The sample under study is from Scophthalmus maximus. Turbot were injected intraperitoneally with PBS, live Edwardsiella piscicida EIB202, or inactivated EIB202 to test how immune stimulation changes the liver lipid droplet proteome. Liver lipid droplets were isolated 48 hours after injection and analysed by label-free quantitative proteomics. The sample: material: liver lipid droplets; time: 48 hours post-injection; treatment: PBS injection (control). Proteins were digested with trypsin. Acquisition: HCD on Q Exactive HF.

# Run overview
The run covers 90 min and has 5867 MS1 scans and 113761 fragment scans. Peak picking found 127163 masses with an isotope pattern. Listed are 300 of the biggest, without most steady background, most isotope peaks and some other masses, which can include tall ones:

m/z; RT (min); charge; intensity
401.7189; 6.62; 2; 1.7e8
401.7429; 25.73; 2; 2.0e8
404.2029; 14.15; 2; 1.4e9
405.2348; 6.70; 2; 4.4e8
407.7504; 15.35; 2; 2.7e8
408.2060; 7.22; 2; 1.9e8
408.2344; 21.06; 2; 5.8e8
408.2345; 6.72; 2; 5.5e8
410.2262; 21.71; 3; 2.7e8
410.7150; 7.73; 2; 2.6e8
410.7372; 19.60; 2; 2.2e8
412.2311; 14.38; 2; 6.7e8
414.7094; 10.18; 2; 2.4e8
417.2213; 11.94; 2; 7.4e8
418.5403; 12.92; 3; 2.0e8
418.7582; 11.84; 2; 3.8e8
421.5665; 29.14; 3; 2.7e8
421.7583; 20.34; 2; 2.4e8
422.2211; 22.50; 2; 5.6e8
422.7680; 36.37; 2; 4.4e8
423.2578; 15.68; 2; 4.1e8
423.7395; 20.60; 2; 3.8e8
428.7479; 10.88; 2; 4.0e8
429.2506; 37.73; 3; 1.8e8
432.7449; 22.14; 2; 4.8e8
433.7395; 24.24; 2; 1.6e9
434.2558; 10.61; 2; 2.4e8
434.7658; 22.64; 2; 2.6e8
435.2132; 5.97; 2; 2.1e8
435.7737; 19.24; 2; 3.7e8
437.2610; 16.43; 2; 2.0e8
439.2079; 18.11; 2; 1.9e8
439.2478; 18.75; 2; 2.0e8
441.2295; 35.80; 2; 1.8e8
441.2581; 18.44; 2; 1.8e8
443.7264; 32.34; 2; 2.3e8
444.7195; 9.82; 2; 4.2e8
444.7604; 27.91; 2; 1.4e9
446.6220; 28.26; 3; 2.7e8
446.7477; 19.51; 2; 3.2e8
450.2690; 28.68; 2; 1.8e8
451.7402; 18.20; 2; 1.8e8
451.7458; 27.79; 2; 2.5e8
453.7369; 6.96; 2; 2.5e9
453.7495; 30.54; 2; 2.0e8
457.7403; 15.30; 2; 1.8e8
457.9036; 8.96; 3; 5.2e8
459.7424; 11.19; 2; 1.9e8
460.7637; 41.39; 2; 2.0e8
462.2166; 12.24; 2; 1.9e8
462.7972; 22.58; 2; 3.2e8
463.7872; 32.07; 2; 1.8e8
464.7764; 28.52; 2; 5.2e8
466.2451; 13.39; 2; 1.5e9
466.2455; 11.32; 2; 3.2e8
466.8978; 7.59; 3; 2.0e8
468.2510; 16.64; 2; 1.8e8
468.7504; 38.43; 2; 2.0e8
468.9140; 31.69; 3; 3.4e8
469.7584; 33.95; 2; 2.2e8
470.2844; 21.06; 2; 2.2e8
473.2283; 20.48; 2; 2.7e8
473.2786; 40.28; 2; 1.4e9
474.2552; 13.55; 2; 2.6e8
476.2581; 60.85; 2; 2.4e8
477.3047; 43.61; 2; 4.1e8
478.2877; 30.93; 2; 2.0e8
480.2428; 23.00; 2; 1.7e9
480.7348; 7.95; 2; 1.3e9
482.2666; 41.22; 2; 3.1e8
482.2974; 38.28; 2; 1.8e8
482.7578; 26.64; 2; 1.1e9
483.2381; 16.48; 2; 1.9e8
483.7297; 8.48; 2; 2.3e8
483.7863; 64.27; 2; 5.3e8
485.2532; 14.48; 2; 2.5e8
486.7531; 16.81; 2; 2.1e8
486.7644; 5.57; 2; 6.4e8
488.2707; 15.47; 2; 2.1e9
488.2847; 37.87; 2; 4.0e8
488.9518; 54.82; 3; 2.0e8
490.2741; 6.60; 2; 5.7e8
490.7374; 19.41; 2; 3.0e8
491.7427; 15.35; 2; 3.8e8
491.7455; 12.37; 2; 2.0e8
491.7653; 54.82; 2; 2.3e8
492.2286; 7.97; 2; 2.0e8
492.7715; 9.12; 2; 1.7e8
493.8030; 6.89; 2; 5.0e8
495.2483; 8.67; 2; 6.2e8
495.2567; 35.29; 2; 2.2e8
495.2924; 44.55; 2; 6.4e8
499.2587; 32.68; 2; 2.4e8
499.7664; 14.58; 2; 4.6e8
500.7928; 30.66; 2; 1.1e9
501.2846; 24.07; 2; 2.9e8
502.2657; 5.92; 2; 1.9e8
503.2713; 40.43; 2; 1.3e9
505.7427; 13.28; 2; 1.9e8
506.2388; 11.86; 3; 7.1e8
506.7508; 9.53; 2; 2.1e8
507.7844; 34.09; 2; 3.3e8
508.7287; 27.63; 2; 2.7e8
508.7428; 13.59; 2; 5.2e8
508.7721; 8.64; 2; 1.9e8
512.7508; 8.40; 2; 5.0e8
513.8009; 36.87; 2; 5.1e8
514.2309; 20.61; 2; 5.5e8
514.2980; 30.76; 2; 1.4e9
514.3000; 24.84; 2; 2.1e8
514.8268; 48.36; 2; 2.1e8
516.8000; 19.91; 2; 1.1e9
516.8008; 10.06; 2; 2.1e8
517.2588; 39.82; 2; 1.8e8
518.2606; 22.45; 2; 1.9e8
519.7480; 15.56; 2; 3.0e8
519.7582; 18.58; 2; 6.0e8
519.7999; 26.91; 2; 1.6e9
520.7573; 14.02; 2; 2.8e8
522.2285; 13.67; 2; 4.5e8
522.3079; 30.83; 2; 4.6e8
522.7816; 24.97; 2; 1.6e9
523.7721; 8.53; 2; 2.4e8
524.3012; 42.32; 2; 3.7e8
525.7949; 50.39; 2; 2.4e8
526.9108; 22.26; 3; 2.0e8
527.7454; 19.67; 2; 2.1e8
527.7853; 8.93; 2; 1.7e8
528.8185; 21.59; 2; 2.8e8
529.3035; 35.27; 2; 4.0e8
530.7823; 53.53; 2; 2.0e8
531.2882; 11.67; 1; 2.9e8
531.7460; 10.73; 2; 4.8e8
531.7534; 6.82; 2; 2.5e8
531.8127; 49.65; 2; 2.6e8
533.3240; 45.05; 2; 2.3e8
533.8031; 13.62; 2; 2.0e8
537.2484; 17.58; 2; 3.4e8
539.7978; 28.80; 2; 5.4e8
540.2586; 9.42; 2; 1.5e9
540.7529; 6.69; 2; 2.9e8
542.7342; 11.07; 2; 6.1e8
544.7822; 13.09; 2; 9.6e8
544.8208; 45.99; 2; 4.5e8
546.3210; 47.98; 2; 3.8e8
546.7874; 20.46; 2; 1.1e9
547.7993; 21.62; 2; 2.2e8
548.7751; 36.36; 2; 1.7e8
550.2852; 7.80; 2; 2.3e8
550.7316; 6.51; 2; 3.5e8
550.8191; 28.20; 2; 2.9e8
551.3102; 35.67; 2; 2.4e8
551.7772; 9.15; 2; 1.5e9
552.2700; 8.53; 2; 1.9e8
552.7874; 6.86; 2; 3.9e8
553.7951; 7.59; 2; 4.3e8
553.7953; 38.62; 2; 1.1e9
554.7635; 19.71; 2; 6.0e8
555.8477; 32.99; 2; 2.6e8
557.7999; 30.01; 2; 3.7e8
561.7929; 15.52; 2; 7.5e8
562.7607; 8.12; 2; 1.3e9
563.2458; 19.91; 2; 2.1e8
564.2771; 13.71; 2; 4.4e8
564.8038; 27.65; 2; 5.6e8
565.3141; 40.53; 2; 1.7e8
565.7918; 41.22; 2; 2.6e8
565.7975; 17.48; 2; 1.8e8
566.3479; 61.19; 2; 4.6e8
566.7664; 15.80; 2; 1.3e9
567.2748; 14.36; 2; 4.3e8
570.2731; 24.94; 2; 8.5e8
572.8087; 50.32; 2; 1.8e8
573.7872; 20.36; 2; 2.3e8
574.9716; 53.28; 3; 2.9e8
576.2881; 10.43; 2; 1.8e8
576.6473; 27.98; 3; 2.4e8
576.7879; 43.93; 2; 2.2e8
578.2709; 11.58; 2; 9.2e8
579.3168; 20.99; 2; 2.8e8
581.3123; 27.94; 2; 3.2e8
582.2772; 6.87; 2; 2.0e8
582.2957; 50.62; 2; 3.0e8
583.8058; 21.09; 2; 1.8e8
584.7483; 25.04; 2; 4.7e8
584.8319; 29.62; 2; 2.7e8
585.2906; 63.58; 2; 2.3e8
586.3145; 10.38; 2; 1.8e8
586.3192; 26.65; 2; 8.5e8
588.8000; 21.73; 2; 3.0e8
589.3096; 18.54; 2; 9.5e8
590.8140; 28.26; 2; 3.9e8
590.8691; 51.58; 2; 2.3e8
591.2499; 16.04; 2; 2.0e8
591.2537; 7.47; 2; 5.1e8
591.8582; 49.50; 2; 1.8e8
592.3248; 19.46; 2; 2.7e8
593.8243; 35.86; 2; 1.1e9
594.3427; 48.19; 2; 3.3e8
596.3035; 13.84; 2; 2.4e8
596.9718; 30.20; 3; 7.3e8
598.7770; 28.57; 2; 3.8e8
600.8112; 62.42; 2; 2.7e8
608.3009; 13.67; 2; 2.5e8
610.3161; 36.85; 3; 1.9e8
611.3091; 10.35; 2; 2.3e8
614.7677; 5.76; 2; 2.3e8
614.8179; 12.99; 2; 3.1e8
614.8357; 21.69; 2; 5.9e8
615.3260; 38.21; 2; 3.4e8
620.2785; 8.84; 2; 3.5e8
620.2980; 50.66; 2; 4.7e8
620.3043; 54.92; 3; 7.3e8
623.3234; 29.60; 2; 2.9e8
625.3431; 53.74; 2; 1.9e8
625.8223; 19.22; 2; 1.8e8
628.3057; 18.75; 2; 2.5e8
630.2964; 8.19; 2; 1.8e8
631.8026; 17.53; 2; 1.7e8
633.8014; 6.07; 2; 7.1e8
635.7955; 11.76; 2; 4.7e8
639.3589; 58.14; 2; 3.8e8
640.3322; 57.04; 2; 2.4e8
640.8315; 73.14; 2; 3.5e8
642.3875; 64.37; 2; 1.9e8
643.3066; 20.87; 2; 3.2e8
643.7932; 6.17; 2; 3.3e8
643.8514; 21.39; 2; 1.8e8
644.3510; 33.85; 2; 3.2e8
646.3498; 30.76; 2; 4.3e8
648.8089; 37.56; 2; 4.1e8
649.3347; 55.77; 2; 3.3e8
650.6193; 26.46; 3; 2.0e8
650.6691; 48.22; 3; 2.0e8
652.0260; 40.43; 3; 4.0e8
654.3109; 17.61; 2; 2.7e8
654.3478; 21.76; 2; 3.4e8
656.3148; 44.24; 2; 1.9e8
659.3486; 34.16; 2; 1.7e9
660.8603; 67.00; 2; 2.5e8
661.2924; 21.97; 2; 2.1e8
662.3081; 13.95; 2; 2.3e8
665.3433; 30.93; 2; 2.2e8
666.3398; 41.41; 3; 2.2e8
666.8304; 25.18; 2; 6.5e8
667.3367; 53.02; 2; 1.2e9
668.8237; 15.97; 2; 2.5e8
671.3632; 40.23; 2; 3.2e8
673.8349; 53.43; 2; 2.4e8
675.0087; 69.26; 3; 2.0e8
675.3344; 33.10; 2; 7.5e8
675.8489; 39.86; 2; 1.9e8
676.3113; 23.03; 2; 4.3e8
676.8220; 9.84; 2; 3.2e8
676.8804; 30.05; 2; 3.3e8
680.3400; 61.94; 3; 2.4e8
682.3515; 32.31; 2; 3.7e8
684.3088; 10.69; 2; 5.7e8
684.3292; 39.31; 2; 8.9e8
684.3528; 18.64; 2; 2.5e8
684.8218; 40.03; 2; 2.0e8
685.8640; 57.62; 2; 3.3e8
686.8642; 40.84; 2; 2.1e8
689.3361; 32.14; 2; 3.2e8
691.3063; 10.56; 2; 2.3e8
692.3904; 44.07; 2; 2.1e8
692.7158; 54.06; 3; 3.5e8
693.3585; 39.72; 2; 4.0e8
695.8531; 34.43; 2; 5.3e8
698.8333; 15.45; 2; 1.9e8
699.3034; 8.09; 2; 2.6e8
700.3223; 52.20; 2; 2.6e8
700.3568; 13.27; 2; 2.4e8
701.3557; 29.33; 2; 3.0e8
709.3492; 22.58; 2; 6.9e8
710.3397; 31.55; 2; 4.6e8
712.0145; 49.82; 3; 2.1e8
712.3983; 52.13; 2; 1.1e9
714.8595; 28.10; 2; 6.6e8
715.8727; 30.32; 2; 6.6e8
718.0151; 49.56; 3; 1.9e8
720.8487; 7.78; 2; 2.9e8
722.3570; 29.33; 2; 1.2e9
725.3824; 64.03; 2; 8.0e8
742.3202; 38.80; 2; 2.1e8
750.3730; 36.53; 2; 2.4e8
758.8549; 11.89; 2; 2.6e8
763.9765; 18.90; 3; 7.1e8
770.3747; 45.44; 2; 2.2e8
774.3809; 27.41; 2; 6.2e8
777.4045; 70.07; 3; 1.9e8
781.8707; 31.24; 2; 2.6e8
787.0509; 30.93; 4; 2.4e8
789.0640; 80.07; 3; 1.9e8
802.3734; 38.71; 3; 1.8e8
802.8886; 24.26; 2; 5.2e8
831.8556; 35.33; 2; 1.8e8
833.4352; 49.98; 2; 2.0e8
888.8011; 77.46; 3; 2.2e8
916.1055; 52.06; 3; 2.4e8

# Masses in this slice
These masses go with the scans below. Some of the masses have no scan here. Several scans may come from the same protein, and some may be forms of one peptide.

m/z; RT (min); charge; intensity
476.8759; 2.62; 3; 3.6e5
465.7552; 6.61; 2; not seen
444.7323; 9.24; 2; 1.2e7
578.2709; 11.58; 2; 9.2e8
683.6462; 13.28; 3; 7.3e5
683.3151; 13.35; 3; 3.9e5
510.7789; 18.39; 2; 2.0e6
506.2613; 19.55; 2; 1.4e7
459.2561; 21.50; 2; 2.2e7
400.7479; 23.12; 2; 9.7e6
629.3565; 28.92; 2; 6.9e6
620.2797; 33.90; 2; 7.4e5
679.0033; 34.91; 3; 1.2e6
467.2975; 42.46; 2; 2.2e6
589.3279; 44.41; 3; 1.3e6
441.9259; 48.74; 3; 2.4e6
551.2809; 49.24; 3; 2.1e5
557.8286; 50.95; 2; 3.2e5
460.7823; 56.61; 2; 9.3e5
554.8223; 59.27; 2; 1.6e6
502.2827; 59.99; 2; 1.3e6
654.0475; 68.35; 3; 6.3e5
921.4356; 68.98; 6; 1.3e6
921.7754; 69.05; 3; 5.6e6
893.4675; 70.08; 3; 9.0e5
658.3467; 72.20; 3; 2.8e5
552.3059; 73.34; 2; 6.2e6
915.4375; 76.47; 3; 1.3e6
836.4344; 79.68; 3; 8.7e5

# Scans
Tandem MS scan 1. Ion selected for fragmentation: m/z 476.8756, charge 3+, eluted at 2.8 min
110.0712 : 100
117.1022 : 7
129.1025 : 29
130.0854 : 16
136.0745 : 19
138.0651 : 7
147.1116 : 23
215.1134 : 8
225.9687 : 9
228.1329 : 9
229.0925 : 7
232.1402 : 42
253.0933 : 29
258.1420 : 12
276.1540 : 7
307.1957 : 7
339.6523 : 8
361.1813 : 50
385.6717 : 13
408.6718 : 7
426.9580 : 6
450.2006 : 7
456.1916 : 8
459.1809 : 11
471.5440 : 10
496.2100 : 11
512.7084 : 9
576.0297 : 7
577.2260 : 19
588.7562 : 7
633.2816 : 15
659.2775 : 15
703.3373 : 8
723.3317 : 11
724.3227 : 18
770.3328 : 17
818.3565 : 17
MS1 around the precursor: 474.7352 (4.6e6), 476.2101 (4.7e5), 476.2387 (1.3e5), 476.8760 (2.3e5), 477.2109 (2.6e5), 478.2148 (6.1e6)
Peptide candidates:
1) HDGSVYHNNEEK (very high)
From: SPRY domain-containing protein 7 (SPRYD7, A0A2U9CA54)
Matched peaks: 110.0712 [Imm-H], 253.0933 [b2], 129.1025 [y1-H2O], 147.1116 [y1], 136.0745 [Imm-Y], 577.2260 [b10^2], 770.3328 [y6], 130.0854 [y1-NH3], 659.2775 [b6], 633.2816 [y5], 385.6717 [y6^2], 258.1420 [y2-H2O], 496.2100 [b5], 512.7084 [b9^2], 229.0925 [internal NN], 588.7562 [y10^2], 276.1540 [y2]

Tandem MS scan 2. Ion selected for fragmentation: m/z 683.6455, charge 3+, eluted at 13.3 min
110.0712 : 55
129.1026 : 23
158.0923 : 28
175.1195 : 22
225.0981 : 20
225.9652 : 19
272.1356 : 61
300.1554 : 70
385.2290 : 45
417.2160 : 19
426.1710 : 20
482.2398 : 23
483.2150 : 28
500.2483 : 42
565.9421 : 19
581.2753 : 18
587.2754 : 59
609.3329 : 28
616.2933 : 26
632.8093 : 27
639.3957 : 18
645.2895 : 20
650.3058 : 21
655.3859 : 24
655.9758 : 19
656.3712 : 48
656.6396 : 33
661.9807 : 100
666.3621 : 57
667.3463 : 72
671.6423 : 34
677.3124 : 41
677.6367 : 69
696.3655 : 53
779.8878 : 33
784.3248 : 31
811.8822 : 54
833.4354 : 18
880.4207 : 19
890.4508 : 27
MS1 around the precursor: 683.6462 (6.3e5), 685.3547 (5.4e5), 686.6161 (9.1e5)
Peptide candidates:
1) NSSHGSVDINM[+15.9949]GHSSFISR with an M+1 precursor (high)
From: Putative forkhead box protein K1 (foxk1, A0A2U9BMK4)
Matched peaks: 661.9807 [p-CH4SO^3], 677.6367 [p-NH3^3], 587.2754 [y16^3], 110.0712 [Imm-H], 811.8822 [y15^2], 696.3655 [y6], 677.3124 [p-H2O^3], 779.8878 [y15-CH4SO^2], 784.3248 [b8], 158.0923 [y1-NH3], 609.3329 [y5], 890.4508 [y8], 632.8093 [y11^2], 616.2933 [y17^3], 175.1195 [y1], 426.1710 [b4], 880.4207 [y16^2], 417.2160 [y7^2], 833.4354 [y7]

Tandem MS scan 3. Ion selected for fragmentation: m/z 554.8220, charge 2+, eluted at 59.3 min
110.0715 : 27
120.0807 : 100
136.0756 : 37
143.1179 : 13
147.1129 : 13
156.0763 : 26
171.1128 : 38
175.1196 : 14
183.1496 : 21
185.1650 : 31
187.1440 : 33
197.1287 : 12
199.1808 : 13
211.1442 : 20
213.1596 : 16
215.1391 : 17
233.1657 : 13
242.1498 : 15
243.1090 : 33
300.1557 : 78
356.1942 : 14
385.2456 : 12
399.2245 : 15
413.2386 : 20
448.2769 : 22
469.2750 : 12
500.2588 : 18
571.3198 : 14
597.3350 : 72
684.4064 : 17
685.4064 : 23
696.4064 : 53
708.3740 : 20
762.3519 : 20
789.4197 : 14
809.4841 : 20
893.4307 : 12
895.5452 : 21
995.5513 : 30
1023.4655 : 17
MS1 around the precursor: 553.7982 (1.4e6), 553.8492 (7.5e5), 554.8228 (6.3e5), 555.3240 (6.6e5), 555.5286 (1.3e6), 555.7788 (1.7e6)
Peptide candidates:
1) IGELVGALLSH (very high)
From: Unconventional myosin-Id (myo1d, A0A8D3EAK2)
Matched peaks: 300.1557 [b3], 597.3350 [y6], 696.4064 [y7], 171.1128 [b2], 243.1090 [y2], 185.1650 [internal LV-CO], 995.5513 [y10], 110.0715 [Imm-H], 156.0763 [y1], 809.4841 [y8], 413.2386 [b4], 213.1596 [internal LV], 399.2245 [internal GELV], 242.1498 [internal GAL], 356.1942 [y3], 143.1179 [a2], 385.2456 [a4], 469.2750 [y4]

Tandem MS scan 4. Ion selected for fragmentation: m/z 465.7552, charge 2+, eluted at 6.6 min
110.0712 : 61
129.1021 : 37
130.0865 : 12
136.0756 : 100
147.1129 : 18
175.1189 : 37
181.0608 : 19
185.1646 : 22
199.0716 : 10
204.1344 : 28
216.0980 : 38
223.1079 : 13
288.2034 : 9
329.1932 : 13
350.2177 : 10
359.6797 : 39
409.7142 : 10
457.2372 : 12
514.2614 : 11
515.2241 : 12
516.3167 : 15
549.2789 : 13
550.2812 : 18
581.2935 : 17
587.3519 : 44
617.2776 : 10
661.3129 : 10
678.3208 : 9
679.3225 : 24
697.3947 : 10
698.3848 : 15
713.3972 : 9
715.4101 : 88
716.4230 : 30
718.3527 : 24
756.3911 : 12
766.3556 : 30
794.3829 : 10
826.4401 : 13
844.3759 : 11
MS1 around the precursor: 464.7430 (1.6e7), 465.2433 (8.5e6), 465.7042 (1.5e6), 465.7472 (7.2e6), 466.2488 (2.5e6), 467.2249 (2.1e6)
Peptide candidates:
1) SQQAEVIR (very high)
From: SH3 domain-binding glutamic acid-rich-like protein 3 (SMAX5B_016218, A0A2U9BME8)
Matched peaks: 715.4101 [y6], 587.3519 [y5], 216.0980 [b2], 175.1189 [y1], 516.3167 [y4], 698.3848 [y6-NH3], 826.4401 [y7-NH3], 756.3911 [b7], 457.2372 [p-NH3^2], 697.3947 [y6-H2O], 199.0716 [b2-NH3], 288.2034 [y2]

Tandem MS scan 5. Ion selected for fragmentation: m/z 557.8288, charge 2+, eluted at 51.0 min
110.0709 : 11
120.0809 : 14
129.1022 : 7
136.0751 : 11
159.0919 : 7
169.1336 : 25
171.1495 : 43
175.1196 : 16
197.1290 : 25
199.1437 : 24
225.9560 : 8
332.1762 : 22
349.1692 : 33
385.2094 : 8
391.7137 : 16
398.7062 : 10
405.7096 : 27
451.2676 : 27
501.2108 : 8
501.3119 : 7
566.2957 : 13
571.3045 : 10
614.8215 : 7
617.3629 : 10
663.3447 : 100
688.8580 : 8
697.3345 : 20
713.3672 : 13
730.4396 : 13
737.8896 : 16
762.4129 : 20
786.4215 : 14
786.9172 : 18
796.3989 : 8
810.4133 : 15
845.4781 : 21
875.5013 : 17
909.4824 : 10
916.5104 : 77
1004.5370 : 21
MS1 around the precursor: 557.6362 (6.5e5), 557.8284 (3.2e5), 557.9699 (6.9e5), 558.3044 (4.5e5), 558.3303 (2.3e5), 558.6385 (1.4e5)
Peptide candidates:
1) VVADLESIIR (very high)
From: Putative coilin (SMAX5B_021481, A0A2U9CR04)
Matched peaks: 916.5104 [y8], 171.1495 [a2], 199.1437 [b2], 845.4781 [y7], 175.1196 [y1], 730.4396 [y6], 617.3629 [y5], 385.2094 [b4]
Another precursor seems to contribute: VPVFSHEIVPDYLR (3+), giving 197.1290 [b2], 451.2676 [y3], 566.2957 [y4], 663.3447 [y5], 762.4129 [y6], 796.3989 [b7], 875.5013 [y7], 909.4824 [b8], 1004.5370 [y8]

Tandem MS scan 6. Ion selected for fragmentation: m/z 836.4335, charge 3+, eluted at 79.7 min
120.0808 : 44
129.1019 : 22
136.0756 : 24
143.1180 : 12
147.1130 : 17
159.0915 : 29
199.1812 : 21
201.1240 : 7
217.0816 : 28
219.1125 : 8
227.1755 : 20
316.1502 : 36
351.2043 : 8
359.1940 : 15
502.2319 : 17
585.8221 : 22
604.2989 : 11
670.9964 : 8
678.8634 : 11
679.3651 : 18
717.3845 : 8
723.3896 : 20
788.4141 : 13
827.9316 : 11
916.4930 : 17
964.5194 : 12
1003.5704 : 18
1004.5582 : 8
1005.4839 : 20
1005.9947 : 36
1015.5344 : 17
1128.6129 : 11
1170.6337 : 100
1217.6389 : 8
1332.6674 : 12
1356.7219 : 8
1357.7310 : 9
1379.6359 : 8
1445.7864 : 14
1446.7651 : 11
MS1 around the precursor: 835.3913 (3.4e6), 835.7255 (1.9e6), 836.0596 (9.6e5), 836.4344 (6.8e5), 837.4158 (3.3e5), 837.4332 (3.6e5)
Peptide candidates:
1) DESKPPYSYAQLIVQAISSAPDK (high)
From: Putative forkhead box protein K1 (foxk1, A0A2U9BMK4)
Matched peaks: 217.0816 [a2], 136.0756 [Imm-Y], 129.1019 [y1-H2O], 147.1130 [y1], 1015.5344 [y10], 359.1940 [y3], 788.4141 [y8], 604.2989 [y6], 1128.6129 [y11], 1379.6359 [b12], 717.3845 [y7]

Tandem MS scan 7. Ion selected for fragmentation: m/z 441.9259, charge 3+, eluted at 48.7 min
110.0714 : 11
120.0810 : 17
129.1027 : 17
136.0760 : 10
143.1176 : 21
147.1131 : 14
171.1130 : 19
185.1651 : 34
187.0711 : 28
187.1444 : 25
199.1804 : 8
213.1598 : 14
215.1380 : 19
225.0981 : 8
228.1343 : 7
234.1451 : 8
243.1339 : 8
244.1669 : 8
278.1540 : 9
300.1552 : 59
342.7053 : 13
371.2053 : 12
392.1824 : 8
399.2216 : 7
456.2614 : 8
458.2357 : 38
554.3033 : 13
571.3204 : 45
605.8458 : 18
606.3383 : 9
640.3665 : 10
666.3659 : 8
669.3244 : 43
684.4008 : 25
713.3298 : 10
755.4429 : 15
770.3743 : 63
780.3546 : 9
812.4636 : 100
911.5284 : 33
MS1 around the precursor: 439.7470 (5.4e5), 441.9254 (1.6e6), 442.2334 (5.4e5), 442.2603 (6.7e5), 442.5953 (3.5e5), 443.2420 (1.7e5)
Against scan 3, this peptide measures about 215.13 Da heavier. Shared peaks include scan 3's b2 and b3. Moved by the same mass: that scan's y1 to 371.2053 (y3 here), y2 to 458.2357 (y4 here), y3 to 571.3204 (y5 here), y4 to 684.4008 (y6 here), y6 to 812.4636 (y8 here).
Peptide candidates:
1) IGELVGALLSHSK (very high)
From: Unconventional myosin-Id (myo1d, A0A8D3EAK2)
Matched peaks: 812.4636 [y8], 300.1552 [b3], 571.3204 [y5], 458.2357 [y4], 185.1651 [internal LV-CO], 911.5284 [y9], 187.0711 [internal GE], 684.4008 [y6], 143.1176 [a2], 215.1380 [internal EL-CO], 171.1130 [b2], 605.8458 [y12^2], 129.1027 [y1-H2O], 755.4429 [y7], 213.1598 [internal LV], 147.1131 [y1], 342.7053 [y6^2], 371.2053 [y3], 110.0714 [Imm-H], 640.3665 [b7], 243.1339 [internal EL], 225.0981 [internal SH], 234.1451 [y2], 228.1343 [internal VGA], 399.2216 [internal GELV]

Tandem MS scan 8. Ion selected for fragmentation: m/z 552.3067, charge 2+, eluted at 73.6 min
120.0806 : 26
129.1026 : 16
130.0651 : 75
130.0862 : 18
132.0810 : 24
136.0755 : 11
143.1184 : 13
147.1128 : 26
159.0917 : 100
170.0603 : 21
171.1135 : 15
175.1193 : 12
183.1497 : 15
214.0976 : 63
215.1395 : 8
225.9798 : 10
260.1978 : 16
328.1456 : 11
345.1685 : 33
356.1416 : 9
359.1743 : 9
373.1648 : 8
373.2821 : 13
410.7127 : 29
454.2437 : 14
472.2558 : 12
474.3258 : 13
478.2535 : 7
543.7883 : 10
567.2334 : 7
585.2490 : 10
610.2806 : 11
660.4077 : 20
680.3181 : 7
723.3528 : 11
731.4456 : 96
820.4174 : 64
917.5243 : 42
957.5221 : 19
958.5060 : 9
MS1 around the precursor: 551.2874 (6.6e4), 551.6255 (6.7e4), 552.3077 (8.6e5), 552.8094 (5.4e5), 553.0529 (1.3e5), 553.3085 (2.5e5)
Peptide candidates:
1) WWAWTLIK (very high)
From: Unconventional myosin-Id (myo1d, A0A8D3EAK2)
Matched peaks: 159.0917 [Imm-W], 731.4456 [y6], 917.5243 [y7], 345.1685 [a2], 147.1128 [y1], 660.4077 [y5], 130.0862 [y1-NH3], 129.1026 [y1-H2O], 260.1978 [y2], 474.3258 [y4], 373.2821 [y3], 472.2558 [internal AWTL], 543.7883 [p-NH3^2], 359.1743 [internal AWT], 373.1648 [b2], 215.1395 [internal TL]

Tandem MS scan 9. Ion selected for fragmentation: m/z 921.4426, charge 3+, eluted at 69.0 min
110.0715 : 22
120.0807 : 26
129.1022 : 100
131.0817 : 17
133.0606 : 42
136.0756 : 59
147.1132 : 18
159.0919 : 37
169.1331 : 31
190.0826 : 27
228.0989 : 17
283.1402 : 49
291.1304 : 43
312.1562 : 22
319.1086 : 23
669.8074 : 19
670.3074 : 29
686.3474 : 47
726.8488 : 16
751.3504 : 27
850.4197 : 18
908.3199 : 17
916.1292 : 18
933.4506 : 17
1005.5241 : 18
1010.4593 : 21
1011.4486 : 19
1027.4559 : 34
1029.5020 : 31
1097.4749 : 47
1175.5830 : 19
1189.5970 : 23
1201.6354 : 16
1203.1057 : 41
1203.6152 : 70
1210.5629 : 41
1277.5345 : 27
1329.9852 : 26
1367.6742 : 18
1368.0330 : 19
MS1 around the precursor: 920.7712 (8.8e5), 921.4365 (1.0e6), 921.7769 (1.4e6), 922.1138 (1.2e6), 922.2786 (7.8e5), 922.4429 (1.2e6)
Peptide candidates:
1) ISHGGLEEGM[+15.9949]PVDLVLSC[+57.0215]VDNFEAR with an M+2 precursor (high)
From: Ubiquitin-like modifier-activating enzyme 5 (UBA5, A0A8D3ALL0)
Matched peaks: 1097.4749 [y9], 1210.5629 [y10], 1027.4559 [b10], 670.3074 [b13^2 13C], 751.3504 [y6], 120.0807 [Imm-F], 110.0715 [Imm-H], 669.8074 [b13^2], 850.4197 [y7]

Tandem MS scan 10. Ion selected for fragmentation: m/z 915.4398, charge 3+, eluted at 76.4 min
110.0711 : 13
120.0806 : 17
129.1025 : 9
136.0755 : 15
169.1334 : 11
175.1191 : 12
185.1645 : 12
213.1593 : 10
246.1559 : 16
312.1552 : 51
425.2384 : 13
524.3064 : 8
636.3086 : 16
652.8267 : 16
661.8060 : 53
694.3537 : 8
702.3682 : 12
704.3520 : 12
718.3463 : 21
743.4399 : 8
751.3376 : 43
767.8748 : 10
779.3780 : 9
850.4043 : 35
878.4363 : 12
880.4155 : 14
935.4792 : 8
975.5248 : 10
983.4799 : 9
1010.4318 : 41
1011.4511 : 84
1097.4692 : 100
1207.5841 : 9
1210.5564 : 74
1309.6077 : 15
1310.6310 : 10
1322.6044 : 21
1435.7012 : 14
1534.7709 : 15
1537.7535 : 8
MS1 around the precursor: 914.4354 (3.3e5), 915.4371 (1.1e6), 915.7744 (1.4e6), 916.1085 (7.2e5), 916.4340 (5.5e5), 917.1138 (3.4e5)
Peptide candidates:
1) ISHGGLEEGMPVDLVLSC[+57.0215]VDNFEAR (very high)
From: Ubiquitin-like modifier-activating enzyme 5 (UBA5, A0A8D3ALL0)
Matched peaks: 1097.4692 [y9], 1011.4511 [b10], 1210.5564 [y10], 661.8060 [b13^2], 312.1552 [internal PVD], 751.3376 [y6], 1010.4318 [y8], 850.4043 [y7], 718.3463 [b14^2], 1322.6044 [b13], 120.0806 [Imm-F], 636.3086 [y5], 246.1559 [y2], 1309.6077 [y11], 1534.7709 [b15], 880.4155 [b9], 1435.7012 [b14], 425.2384 [internal PVDL], 110.0711 [Imm-H], 185.1645 [internal LV-CO], 175.1191 [y1], 767.8748 [b15^2], 213.1593 [internal LV], 1207.5841 [b12], 524.3064 [internal PVDLV], 694.3537 [b7], 1537.7535 [y13]

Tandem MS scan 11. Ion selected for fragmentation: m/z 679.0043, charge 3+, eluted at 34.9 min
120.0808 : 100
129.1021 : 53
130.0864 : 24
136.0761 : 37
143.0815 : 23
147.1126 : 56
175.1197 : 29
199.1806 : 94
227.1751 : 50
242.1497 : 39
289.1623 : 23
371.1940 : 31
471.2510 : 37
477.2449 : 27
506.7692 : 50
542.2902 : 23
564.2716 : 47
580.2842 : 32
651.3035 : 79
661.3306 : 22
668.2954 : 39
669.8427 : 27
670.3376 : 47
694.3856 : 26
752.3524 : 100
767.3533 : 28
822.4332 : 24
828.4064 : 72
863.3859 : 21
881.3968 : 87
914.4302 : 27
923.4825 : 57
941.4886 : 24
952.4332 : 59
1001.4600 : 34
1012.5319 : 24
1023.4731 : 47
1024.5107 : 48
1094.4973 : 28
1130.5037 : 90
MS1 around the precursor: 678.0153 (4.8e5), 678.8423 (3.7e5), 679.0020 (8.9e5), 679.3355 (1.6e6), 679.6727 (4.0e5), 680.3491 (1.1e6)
Peptide candidates:
1) IQELSQELAAAETSSSTNR (very high)
From: Peroxisomal membrane protein PEX14 (F2P81_011712, A0A6A4SWZ2)
Matched peaks: 752.3524 [y7], 881.3968 [y8], 651.3035 [y6], 828.4064 [b7], 952.4332 [y9], 923.4825 [b8-H2O], 564.2716 [y5], 1023.4731 [y10], 242.1497 [b2], 371.1940 [b3], 175.1197 [y1], 767.3533 [y15-H2O^2], 1094.4973 [y11], 477.2449 [y4], 1012.5319 [b9], 941.4886 [b8], 143.0815 [internal AA], 289.1623 [y2], 863.3859 [y8-H2O]

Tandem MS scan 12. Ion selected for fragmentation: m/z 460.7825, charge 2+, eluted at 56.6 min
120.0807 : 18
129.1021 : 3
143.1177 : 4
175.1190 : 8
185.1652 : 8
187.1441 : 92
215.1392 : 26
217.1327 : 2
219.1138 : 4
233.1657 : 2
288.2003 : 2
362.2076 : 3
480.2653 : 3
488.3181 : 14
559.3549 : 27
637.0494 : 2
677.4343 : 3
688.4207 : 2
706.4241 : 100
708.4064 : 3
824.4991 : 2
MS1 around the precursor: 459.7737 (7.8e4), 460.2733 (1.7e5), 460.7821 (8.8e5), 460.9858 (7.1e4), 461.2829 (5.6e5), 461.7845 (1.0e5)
Peptide candidates:
1) TLFASLLR (high)
From: Mitochondrial potassium channel ATP-binding subunit (F2P81_000489, A0A6A4TGX0)
Matched peaks: 706.4241 [y6], 187.1441 [a2], 559.3549 [y5], 215.1392 [b2], 120.0807 [Imm-F], 488.3181 [y4], 175.1190 [y1], 219.1138 [internal FA], 362.2076 [b3], 688.4207 [y6-H2O], 288.2003 [y2]

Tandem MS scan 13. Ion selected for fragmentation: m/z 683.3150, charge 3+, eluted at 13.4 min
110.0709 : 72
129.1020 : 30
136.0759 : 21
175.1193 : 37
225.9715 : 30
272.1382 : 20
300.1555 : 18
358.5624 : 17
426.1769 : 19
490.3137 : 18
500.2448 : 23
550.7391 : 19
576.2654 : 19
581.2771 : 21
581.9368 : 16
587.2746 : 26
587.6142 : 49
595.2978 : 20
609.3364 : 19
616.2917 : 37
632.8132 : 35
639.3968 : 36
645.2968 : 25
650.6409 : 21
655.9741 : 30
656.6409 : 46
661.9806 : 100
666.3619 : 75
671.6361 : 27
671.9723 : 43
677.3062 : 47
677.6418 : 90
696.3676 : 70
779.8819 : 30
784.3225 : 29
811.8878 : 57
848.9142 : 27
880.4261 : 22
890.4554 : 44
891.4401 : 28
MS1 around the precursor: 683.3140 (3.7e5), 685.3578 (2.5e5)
Peptide candidates:
1) NSSHGSVDINM[+15.9949]GHSSFISR (high)
From: Putative forkhead box protein K1 (foxk1, A0A2U9BMK4)
Matched peaks: 661.9806 [p-CH4SO^3], 677.6418 [p-NH3^3], 110.0709 [Imm-H], 696.3676 [y6], 811.8878 [y15^2], 677.3062 [p-H2O^3], 890.4554 [y8], 616.2917 [y17^3], 175.1193 [y1], 632.8132 [y11^2], 779.8819 [y15-CH4SO^2], 784.3225 [b8], 645.2968 [y18^3], 880.4261 [y16^2], 576.2654 [y10^2], 609.3364 [y5], 426.1769 [b4]

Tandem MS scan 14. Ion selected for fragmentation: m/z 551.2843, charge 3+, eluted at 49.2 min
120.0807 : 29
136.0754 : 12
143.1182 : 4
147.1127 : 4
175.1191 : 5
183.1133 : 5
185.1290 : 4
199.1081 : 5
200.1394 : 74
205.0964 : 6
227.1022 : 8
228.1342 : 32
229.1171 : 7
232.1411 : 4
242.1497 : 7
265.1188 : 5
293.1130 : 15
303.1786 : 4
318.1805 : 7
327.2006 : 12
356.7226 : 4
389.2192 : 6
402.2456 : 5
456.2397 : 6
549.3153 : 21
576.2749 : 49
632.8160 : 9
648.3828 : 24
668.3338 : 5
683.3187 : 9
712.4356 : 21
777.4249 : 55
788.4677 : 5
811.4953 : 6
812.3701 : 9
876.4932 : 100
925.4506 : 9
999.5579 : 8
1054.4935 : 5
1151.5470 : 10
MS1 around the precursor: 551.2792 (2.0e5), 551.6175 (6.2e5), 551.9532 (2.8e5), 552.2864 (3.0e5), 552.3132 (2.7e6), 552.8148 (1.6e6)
Peptide candidates: not identified

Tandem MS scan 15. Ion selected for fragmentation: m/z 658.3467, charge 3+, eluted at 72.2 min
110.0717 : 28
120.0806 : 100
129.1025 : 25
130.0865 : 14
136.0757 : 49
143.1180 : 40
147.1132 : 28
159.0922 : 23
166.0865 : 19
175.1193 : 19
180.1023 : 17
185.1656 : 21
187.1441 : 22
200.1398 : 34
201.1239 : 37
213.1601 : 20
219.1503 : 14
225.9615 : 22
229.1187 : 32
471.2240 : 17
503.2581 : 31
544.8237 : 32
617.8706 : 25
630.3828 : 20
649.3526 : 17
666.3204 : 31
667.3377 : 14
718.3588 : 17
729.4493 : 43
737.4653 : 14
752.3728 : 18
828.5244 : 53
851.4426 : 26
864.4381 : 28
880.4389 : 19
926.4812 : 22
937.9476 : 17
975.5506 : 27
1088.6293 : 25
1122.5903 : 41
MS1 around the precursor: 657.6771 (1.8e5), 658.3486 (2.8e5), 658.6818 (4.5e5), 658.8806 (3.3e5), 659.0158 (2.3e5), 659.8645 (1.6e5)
Peptide candidates: no reliable match

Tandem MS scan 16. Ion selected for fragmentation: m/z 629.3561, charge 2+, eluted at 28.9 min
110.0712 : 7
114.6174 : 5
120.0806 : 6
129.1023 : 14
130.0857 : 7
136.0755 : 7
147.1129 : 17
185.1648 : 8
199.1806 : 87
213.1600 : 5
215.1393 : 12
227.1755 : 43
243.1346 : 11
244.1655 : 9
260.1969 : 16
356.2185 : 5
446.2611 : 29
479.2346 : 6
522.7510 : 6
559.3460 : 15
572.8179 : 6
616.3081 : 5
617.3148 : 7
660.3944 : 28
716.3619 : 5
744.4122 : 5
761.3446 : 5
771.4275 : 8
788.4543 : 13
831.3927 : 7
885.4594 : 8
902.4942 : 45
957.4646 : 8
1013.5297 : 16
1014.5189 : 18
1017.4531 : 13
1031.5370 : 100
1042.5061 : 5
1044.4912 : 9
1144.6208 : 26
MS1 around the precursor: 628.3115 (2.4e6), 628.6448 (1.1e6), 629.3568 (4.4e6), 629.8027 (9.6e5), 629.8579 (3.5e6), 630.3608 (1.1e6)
Peptide candidates:
1) ILENQTIGELK (very high)
From: Peroxisomal membrane protein PEX14 (F2P81_011712, A0A6A4SWZ2)
Matched peaks: 1031.5370 [y9], 199.1806 [a2], 902.4942 [y8], 227.1755 [b2], 446.2611 [y4], 660.3944 [y6], 1144.6208 [y10], 1014.5189 [y9-NH3], 147.1129 [y1], 1013.5297 [y9-H2O], 260.1969 [y2], 559.3460 [y5], 129.1023 [y1-H2O], 788.4543 [y7], 215.1393 [internal TI], 243.1346 [internal LE], 771.4275 [y7-NH3], 130.0857 [y1-NH3], 572.8179 [y10^2], 356.2185 [b3]

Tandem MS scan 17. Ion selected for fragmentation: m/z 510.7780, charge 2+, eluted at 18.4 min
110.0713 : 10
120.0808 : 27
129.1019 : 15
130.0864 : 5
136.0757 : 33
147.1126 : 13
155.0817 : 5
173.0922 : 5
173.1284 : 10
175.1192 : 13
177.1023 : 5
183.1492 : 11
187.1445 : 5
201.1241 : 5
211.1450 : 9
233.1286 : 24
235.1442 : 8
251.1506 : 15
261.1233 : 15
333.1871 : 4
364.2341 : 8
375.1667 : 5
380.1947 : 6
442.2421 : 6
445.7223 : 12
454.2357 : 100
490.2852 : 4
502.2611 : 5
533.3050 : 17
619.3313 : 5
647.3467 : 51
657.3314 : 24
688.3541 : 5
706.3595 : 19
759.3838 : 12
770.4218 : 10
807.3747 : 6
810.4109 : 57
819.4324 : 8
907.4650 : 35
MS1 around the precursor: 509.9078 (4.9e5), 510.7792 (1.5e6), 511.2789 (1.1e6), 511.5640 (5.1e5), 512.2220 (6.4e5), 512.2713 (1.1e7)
Peptide candidates:
1) IPYNSLTGR (very high)
From: Mitochondrial potassium channel ATP-binding subunit (F2P81_000489, A0A6A4TGX0)
Matched peaks: 454.2357 [y8^2], 810.4109 [y7], 647.3467 [y6], 907.4650 [y8], 136.0757 [Imm-Y], 233.1286 [internal PY-CO], 533.3050 [y5], 261.1233 [internal PY], 175.1192 [y1], 445.7223 [y8-NH3^2], 183.1492 [a2], 173.1284 [internal SL-CO], 211.1450 [b2], 201.1241 [internal SL], 375.1667 [internal PYN], 502.2611 [p-NH3^2], 333.1871 [y3]

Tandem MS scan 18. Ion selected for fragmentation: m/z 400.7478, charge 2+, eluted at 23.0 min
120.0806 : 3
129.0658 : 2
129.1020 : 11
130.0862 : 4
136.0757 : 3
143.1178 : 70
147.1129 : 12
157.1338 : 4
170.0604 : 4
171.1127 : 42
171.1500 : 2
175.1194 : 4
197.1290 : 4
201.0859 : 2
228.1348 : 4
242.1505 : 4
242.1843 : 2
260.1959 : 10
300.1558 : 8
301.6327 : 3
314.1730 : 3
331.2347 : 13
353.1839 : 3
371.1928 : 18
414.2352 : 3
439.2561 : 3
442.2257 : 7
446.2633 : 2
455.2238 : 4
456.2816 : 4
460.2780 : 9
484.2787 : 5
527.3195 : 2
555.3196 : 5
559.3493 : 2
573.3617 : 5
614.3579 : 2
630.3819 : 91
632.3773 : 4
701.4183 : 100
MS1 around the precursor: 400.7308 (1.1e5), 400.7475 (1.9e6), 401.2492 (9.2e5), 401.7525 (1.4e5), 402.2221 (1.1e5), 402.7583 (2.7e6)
Peptide candidates:
1) VAGLEALK (very high)
From: Unconventional myosin-Id (myo1d, A0A8D3EAK2)
Matched peaks: 701.4183 [y7], 630.3819 [y6], 143.1178 [a2], 171.1127 [b2], 371.1928 [internal AGLE], 331.2347 [y3], 147.1129 [y1], 129.1020 [y1-H2O], 260.1959 [y2], 460.2780 [y4], 300.1558 [internal GLE], 573.3617 [y5], 228.1348 [b3], 242.1505 [internal AGL], 130.0862 [y1-NH3], 314.1730 [internal LEA], 242.1843 [y2-H2O], 201.0859 [internal EA], 129.0658 [internal AG]

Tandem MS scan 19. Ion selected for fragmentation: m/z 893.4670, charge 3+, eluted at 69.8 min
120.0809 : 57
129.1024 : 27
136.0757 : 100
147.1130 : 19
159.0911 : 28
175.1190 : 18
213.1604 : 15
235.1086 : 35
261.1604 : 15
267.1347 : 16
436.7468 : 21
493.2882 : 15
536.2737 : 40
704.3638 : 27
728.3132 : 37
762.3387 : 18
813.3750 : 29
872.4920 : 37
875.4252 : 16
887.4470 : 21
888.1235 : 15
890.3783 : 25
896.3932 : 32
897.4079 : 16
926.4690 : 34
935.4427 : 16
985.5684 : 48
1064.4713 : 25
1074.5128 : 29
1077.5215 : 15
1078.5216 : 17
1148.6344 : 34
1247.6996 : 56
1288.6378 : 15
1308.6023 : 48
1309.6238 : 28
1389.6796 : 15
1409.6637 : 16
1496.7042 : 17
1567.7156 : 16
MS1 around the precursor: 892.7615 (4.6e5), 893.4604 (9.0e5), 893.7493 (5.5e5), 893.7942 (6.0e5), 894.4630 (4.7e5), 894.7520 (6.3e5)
Peptide candidates: no confident match

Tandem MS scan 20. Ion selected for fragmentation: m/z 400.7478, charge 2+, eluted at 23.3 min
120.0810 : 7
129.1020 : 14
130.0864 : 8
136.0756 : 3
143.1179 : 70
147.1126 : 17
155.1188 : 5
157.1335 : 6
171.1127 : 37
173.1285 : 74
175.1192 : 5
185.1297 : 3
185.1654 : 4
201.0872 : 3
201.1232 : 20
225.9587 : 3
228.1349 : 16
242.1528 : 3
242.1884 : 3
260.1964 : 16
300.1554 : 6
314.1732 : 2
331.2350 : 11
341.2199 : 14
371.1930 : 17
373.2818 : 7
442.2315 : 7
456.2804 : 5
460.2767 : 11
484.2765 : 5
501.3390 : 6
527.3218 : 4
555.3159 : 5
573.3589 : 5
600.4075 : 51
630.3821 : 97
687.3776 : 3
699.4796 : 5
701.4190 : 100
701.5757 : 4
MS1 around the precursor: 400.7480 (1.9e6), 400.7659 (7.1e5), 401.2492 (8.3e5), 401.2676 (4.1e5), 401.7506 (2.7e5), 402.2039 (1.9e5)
The same precursor as scan 18 and at about the same time. The peaks in common include scan 18's b3, y1, y2, y3, y4, y5, y6 and y7.
Peptide candidates:
1) VAGLEALK (very high)
From: Unconventional myosin-Id (myo1d, A0A8D3EAK2)
Matched peaks: 701.4190 [y7], 630.3821 [y6], 143.1179 [a2], 171.1127 [b2], 147.1126 [y1], 371.1930 [internal AGLE], 228.1349 [b3], 260.1964 [y2], 341.2199 [b4], 129.1020 [y1-H2O], 331.2350 [y3], 460.2767 [y4], 130.0864 [y1-NH3], 157.1335 [internal AL-CO], 300.1554 [internal GLE], 573.3589 [y5], 185.1297 [internal AL], 201.0872 [internal EA], 242.1884 [y2-H2O], 314.1732 [internal LEA]

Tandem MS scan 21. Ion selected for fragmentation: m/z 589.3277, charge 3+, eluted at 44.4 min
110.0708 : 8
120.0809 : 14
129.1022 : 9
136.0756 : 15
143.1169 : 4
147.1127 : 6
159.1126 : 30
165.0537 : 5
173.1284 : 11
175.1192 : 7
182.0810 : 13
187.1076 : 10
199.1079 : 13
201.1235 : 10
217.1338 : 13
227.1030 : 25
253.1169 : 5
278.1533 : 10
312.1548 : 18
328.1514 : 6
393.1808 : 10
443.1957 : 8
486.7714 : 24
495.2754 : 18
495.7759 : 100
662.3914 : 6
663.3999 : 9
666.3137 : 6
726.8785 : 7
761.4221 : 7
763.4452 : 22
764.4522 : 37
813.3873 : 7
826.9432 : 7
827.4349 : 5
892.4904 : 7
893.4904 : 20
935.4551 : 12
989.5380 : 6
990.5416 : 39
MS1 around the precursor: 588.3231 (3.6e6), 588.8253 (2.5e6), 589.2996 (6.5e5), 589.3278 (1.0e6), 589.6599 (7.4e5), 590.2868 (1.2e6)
Peptide candidates:
1) ISINQALQHPFIQEK (high)
From: Serine/threonine-protein kinase PRP4 homolog (prpf4bb, A0A2U9CLG7)
Matched peaks: 120.0809 [Imm-F], 173.1284 [a2], 201.1235 [b2], 129.1022 [y1-H2O], 110.0708 [Imm-H], 726.8785 [y12^2], 826.9432 [y14^2], 761.4221 [y6], 147.1127 [y1]

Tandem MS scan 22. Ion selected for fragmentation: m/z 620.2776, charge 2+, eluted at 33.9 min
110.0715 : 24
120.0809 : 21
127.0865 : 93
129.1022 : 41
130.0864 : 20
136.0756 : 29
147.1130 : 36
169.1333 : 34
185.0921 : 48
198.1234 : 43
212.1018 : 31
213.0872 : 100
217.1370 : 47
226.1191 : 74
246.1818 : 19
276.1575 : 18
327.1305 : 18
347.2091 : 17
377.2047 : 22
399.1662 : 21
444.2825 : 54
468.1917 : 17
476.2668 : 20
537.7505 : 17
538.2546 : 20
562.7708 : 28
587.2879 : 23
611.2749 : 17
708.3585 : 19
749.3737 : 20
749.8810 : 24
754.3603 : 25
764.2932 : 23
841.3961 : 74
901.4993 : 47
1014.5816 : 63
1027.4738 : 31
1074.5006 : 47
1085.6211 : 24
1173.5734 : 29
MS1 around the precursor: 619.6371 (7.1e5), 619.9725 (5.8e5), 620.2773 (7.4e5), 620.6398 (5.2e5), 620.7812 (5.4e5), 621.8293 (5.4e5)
Peptide candidates: not identified

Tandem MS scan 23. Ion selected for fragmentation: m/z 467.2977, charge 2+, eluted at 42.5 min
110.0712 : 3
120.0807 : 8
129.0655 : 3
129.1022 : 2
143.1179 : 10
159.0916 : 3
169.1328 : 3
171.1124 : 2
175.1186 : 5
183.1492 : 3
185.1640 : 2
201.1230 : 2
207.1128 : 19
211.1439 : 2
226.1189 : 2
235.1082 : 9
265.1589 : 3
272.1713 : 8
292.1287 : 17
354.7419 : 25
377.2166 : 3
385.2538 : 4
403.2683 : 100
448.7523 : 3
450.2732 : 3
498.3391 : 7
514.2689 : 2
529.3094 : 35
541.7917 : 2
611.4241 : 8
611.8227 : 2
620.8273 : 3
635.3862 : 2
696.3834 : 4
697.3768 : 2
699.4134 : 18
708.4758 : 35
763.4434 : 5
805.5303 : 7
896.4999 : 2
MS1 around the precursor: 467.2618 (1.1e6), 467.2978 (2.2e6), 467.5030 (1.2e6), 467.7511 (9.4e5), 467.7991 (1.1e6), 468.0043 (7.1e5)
Peptide candidates:
1) GAPPLLLPR (very high)
From: Putative forkhead box protein K1 (foxk1, A0A2U9BMK4)
Matched peaks: 403.2683 [y7^2], 708.4758 [y6], 354.7419 [y6^2], 272.1713 [y2], 611.4241 [y5], 498.3391 [y4], 805.5303 [y7], 175.1186 [y1], 385.2538 [y3], 129.0655 [b2], 183.1492 [internal PL-CO], 226.1189 [b3], 211.1439 [internal PL]

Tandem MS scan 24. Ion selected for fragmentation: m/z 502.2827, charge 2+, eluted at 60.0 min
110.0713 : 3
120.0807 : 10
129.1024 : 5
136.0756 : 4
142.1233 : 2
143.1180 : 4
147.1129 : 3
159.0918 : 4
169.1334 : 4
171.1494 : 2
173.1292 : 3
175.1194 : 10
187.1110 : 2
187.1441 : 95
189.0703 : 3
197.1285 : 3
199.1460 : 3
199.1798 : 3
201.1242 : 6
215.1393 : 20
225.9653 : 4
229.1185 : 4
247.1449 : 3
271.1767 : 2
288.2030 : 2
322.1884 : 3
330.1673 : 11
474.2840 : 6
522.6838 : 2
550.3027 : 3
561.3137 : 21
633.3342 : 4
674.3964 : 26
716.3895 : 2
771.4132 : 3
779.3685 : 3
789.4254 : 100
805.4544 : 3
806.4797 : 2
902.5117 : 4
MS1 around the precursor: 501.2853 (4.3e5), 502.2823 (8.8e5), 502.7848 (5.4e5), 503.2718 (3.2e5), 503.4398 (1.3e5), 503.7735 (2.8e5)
Peptide candidates:
1) TLDLSWLR (very high)
From: Mitochondrial potassium channel ATP-binding subunit (F2P81_000489, A0A6A4TGX0)
Matched peaks: 789.4254 [y6], 187.1441 [a2], 674.3964 [y5], 561.3137 [y4], 215.1393 [b2], 330.1673 [b3], 175.1194 [y1], 474.2840 [y3], 201.1242 [internal LS], 229.1185 [internal LD], 902.5117 [y7], 159.0918 [Imm-W], 173.1292 [internal LS-CO], 771.4132 [y6-H2O], 197.1285 [b2-H2O], 271.1767 [y2-NH3], 288.2030 [y2]

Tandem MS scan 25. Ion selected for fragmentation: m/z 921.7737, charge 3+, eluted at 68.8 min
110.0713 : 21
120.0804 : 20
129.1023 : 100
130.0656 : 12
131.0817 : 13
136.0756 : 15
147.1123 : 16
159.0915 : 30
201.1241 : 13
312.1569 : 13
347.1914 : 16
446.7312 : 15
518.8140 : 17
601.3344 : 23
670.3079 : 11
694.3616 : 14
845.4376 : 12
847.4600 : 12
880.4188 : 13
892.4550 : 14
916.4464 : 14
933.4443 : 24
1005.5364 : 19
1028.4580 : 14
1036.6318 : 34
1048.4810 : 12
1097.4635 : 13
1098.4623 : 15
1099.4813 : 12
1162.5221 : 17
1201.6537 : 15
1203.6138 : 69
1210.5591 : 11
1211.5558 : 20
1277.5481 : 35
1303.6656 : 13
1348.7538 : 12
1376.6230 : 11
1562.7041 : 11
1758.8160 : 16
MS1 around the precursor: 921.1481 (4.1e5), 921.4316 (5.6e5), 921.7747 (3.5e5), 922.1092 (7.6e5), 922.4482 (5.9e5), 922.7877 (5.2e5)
Peptide candidates:
1) ISHGGLEEGM[+15.9949]PVDLVLSC[+57.0215]VDNFEAR with an M+3 precursor (low)
From: Ubiquitin-like modifier-activating enzyme 5 (UBA5, A0A8D3ALL0), if the peptide is right
Matched peaks: 110.0713 [Imm-H], 120.0804 [Imm-F], 1211.5558 [y10 13C], 1098.4623 [y9 13C], 694.3616 [b7], 1097.4635 [y9], 201.1241 [b2], 880.4188 [b9], 1210.5591 [y10]

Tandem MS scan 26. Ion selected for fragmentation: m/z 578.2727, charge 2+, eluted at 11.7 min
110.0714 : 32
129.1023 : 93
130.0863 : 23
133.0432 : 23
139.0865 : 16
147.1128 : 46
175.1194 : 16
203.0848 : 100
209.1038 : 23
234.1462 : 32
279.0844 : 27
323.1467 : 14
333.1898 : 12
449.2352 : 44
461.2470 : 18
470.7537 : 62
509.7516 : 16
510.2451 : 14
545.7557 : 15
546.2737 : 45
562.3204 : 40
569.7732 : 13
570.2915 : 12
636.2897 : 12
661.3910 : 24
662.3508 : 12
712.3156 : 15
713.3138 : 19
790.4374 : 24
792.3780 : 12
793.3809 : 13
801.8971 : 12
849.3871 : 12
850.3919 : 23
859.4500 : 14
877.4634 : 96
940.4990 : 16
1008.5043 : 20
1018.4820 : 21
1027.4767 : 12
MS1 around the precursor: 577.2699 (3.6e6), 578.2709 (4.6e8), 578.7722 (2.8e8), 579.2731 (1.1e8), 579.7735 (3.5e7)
Peptide candidates:
1) M[+15.9949]MSEVIGGTSK (high)
2) MM[+15.9949]SEVIGGTSK (very low)
The peaks do not settle the modification site.
From: Casein kinase II subunit beta (LOC118302838, A0A8D2ZDN4)
Matched peaks, taking the likeliest candidate: 877.4634 [y9], 129.1023 [y1-H2O], 147.1128 [y1], 546.2737 [p-CH4SO^2], 449.2352 [y5], 562.3204 [y6], 234.1462 [y2], 279.0844 [b2], 790.4374 [y8], 661.3910 [y7], 130.0863 [y1-NH3], 1008.5043 [y10], 859.4500 [y9-H2O]

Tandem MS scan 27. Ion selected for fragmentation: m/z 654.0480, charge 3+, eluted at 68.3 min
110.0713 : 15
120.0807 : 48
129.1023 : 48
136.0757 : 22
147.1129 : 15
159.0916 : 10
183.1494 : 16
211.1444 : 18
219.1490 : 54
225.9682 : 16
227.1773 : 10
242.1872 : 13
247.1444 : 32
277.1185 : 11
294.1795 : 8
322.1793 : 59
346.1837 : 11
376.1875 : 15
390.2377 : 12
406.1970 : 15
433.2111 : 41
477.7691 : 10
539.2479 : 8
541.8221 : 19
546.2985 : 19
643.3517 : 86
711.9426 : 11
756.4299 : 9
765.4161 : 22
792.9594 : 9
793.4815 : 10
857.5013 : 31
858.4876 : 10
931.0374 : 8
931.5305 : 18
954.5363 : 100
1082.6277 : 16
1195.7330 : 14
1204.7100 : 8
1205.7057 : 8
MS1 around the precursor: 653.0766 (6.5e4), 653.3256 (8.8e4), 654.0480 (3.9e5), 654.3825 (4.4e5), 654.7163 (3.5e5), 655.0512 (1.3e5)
Peptide candidates:
1) VFEYLILKPTIPLSGGGR (very high)
From: Mitochondrial potassium channel ATP-binding subunit (F2P81_000489, A0A6A4TGX0)
Matched peaks: 954.5363 [y10], 643.3517 [y7], 322.1793 [y7^2], 219.1490 [a2], 120.0807 [Imm-F], 433.2111 [y5], 247.1444 [b2], 857.5013 [y16^2], 136.0757 [Imm-Y], 765.4161 [b6], 541.8221 [y11^2], 546.2985 [y6], 211.1444 [internal IP], 183.1494 [internal IP-CO], 1082.6277 [y11], 376.1875 [b3], 406.1970 [internal EYL], 1195.7330 [y12], 242.1872 [internal LK], 390.2377 [internal YLI], 346.1837 [y4], 277.1185 [internal FE], 477.7691 [y10^2], 227.1773 [internal LI], 756.4299 [y8], 1205.7057 [b10 13C], 1204.7100 [b10], 931.0374 [y17^2], 539.2479 [b4]

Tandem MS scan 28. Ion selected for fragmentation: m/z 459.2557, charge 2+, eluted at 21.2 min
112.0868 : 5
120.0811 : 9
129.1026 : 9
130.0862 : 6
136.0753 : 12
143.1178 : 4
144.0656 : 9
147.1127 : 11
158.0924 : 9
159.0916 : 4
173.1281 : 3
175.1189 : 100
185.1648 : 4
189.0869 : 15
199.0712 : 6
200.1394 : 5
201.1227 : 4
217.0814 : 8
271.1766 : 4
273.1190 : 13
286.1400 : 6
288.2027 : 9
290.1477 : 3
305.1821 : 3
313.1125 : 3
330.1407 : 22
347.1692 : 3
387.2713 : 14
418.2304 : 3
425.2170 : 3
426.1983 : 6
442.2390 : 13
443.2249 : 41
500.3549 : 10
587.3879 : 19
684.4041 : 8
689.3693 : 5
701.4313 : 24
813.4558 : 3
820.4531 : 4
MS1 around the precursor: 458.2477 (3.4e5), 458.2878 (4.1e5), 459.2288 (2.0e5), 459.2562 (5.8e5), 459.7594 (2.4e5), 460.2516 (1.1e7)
Peptide candidates:
1) DTNSLVLR (very high)
From: SPRY domain-containing protein 7 (SPRYD7, A0A2U9CA54)
Matched peaks: 175.1189 [y1], 701.4313 [y6], 587.3879 [y5], 189.0869 [a2], 387.2713 [y3], 500.3549 [y4], 288.2027 [y2], 158.0924 [y1-NH3], 217.0814 [b2], 684.4041 [y6-NH3], 199.0712 [b2-H2O], 112.0868 [Imm-R-NH3], 271.1766 [y2-NH3], 201.1227 [internal SL], 313.1125 [b3-H2O], 173.1281 [internal SL-CO]

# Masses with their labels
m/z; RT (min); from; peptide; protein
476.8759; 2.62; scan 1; HDGSVYHNNEEK; SPRYD7
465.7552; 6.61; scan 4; SQQAEVIR; SH3 domain-binding glutamic acid-rich-like protein 3 (A0A2U9BME8)
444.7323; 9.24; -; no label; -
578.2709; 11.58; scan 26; M[+15.9949]MSEVIGGTSK (site uncertain); Casein kinase II subunit beta (A0A8D2ZDN4)
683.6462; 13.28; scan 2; NSSHGSVDINM[+15.9949]GHSSFISR with an M+1 precursor; foxk1
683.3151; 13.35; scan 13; NSSHGSVDINM[+15.9949]GHSSFISR; foxk1
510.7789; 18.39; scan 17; IPYNSLTGR; Mitochondrial potassium channel ATP-binding subunit (A0A6A4TGX0)
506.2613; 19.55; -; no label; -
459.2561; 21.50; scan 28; DTNSLVLR; SPRYD7
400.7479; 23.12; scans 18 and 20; VAGLEALK; myo1d
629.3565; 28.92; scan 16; ILENQTIGELK; Peroxisomal membrane protein PEX14 (A0A6A4SWZ2)
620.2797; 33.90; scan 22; no label; -
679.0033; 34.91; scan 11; IQELSQELAAAETSSSTNR; Peroxisomal membrane protein PEX14 (A0A6A4SWZ2)
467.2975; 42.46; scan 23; GAPPLLLPR; foxk1
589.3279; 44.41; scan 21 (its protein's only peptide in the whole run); ISINQALQHPFIQEK; prpf4bb (rests on one peptide)
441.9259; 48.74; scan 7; IGELVGALLSHSK; myo1d
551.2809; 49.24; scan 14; no label; -
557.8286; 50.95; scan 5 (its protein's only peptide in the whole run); VVADLESIIR; Putative coilin (A0A2U9CR04) (rests on one peptide)
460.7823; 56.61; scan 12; TLFASLLR; Mitochondrial potassium channel ATP-binding subunit (A0A6A4TGX0)
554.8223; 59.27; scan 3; IGELVGALLSH; myo1d
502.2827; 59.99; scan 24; TLDLSWLR; Mitochondrial potassium channel ATP-binding subunit (A0A6A4TGX0)
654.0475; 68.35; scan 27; VFEYLILKPTIPLSGGGR; Mitochondrial potassium channel ATP-binding subunit (A0A6A4TGX0)
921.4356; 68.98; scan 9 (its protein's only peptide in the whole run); ISHGGLEEGM[+15.9949]PVDLVLSC[+57.0215]VDNFEAR with an M+2 precursor; UBA5 (rests on one peptide)
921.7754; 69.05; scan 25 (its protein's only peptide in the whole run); ISHGGLEEGM[+15.9949]PVDLVLSC[+57.0215]VDNFEAR with an M+3 precursor (uncertain); UBA5, if the peptide is right (rests on one peptide)
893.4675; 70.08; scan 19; no label; -
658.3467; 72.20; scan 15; no label; -
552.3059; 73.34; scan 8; WWAWTLIK; myo1d
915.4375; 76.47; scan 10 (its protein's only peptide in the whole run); ISHGGLEEGMPVDLVLSC[+57.0215]VDNFEAR; UBA5 (rests on one peptide)
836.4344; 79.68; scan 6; DESKPPYSYAQLIVQAISSAPDK; foxk1

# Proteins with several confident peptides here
- Scans 1 and 28: 2 peptides of SPRY domain-containing protein 7 (SPRYD7, A0A2U9CA54). These scans cover residues 96-115 of its 196 residues.
- Scans 2, 6, 13 and 23: 3 peptides of Putative forkhead box protein K1 (foxk1, A0A2U9BMK4). These scans cover residues 90-108, 141-149 and 289-311 of its 680 residues.
- Scans 3, 7, 8, 18 and 20: 4 peptides of Unconventional myosin-Id (myo1d, A0A8D3EAK2). These scans cover residues 783-790, 804-811 and 942-954 of its 1006 residues.
- Scans 11 and 16: 2 peptides of Peroxisomal membrane protein PEX14 (F2P81_011712, A0A6A4SWZ2). These scans cover residues 159-188 of its 400 residues.
- Scans 12, 17, 24 and 27: 4 peptides of Mitochondrial potassium channel ATP-binding subunit (F2P81_000489, A0A6A4TGX0). These scans cover residues 222-229, 437-463 and 532-539 of its 936 residues.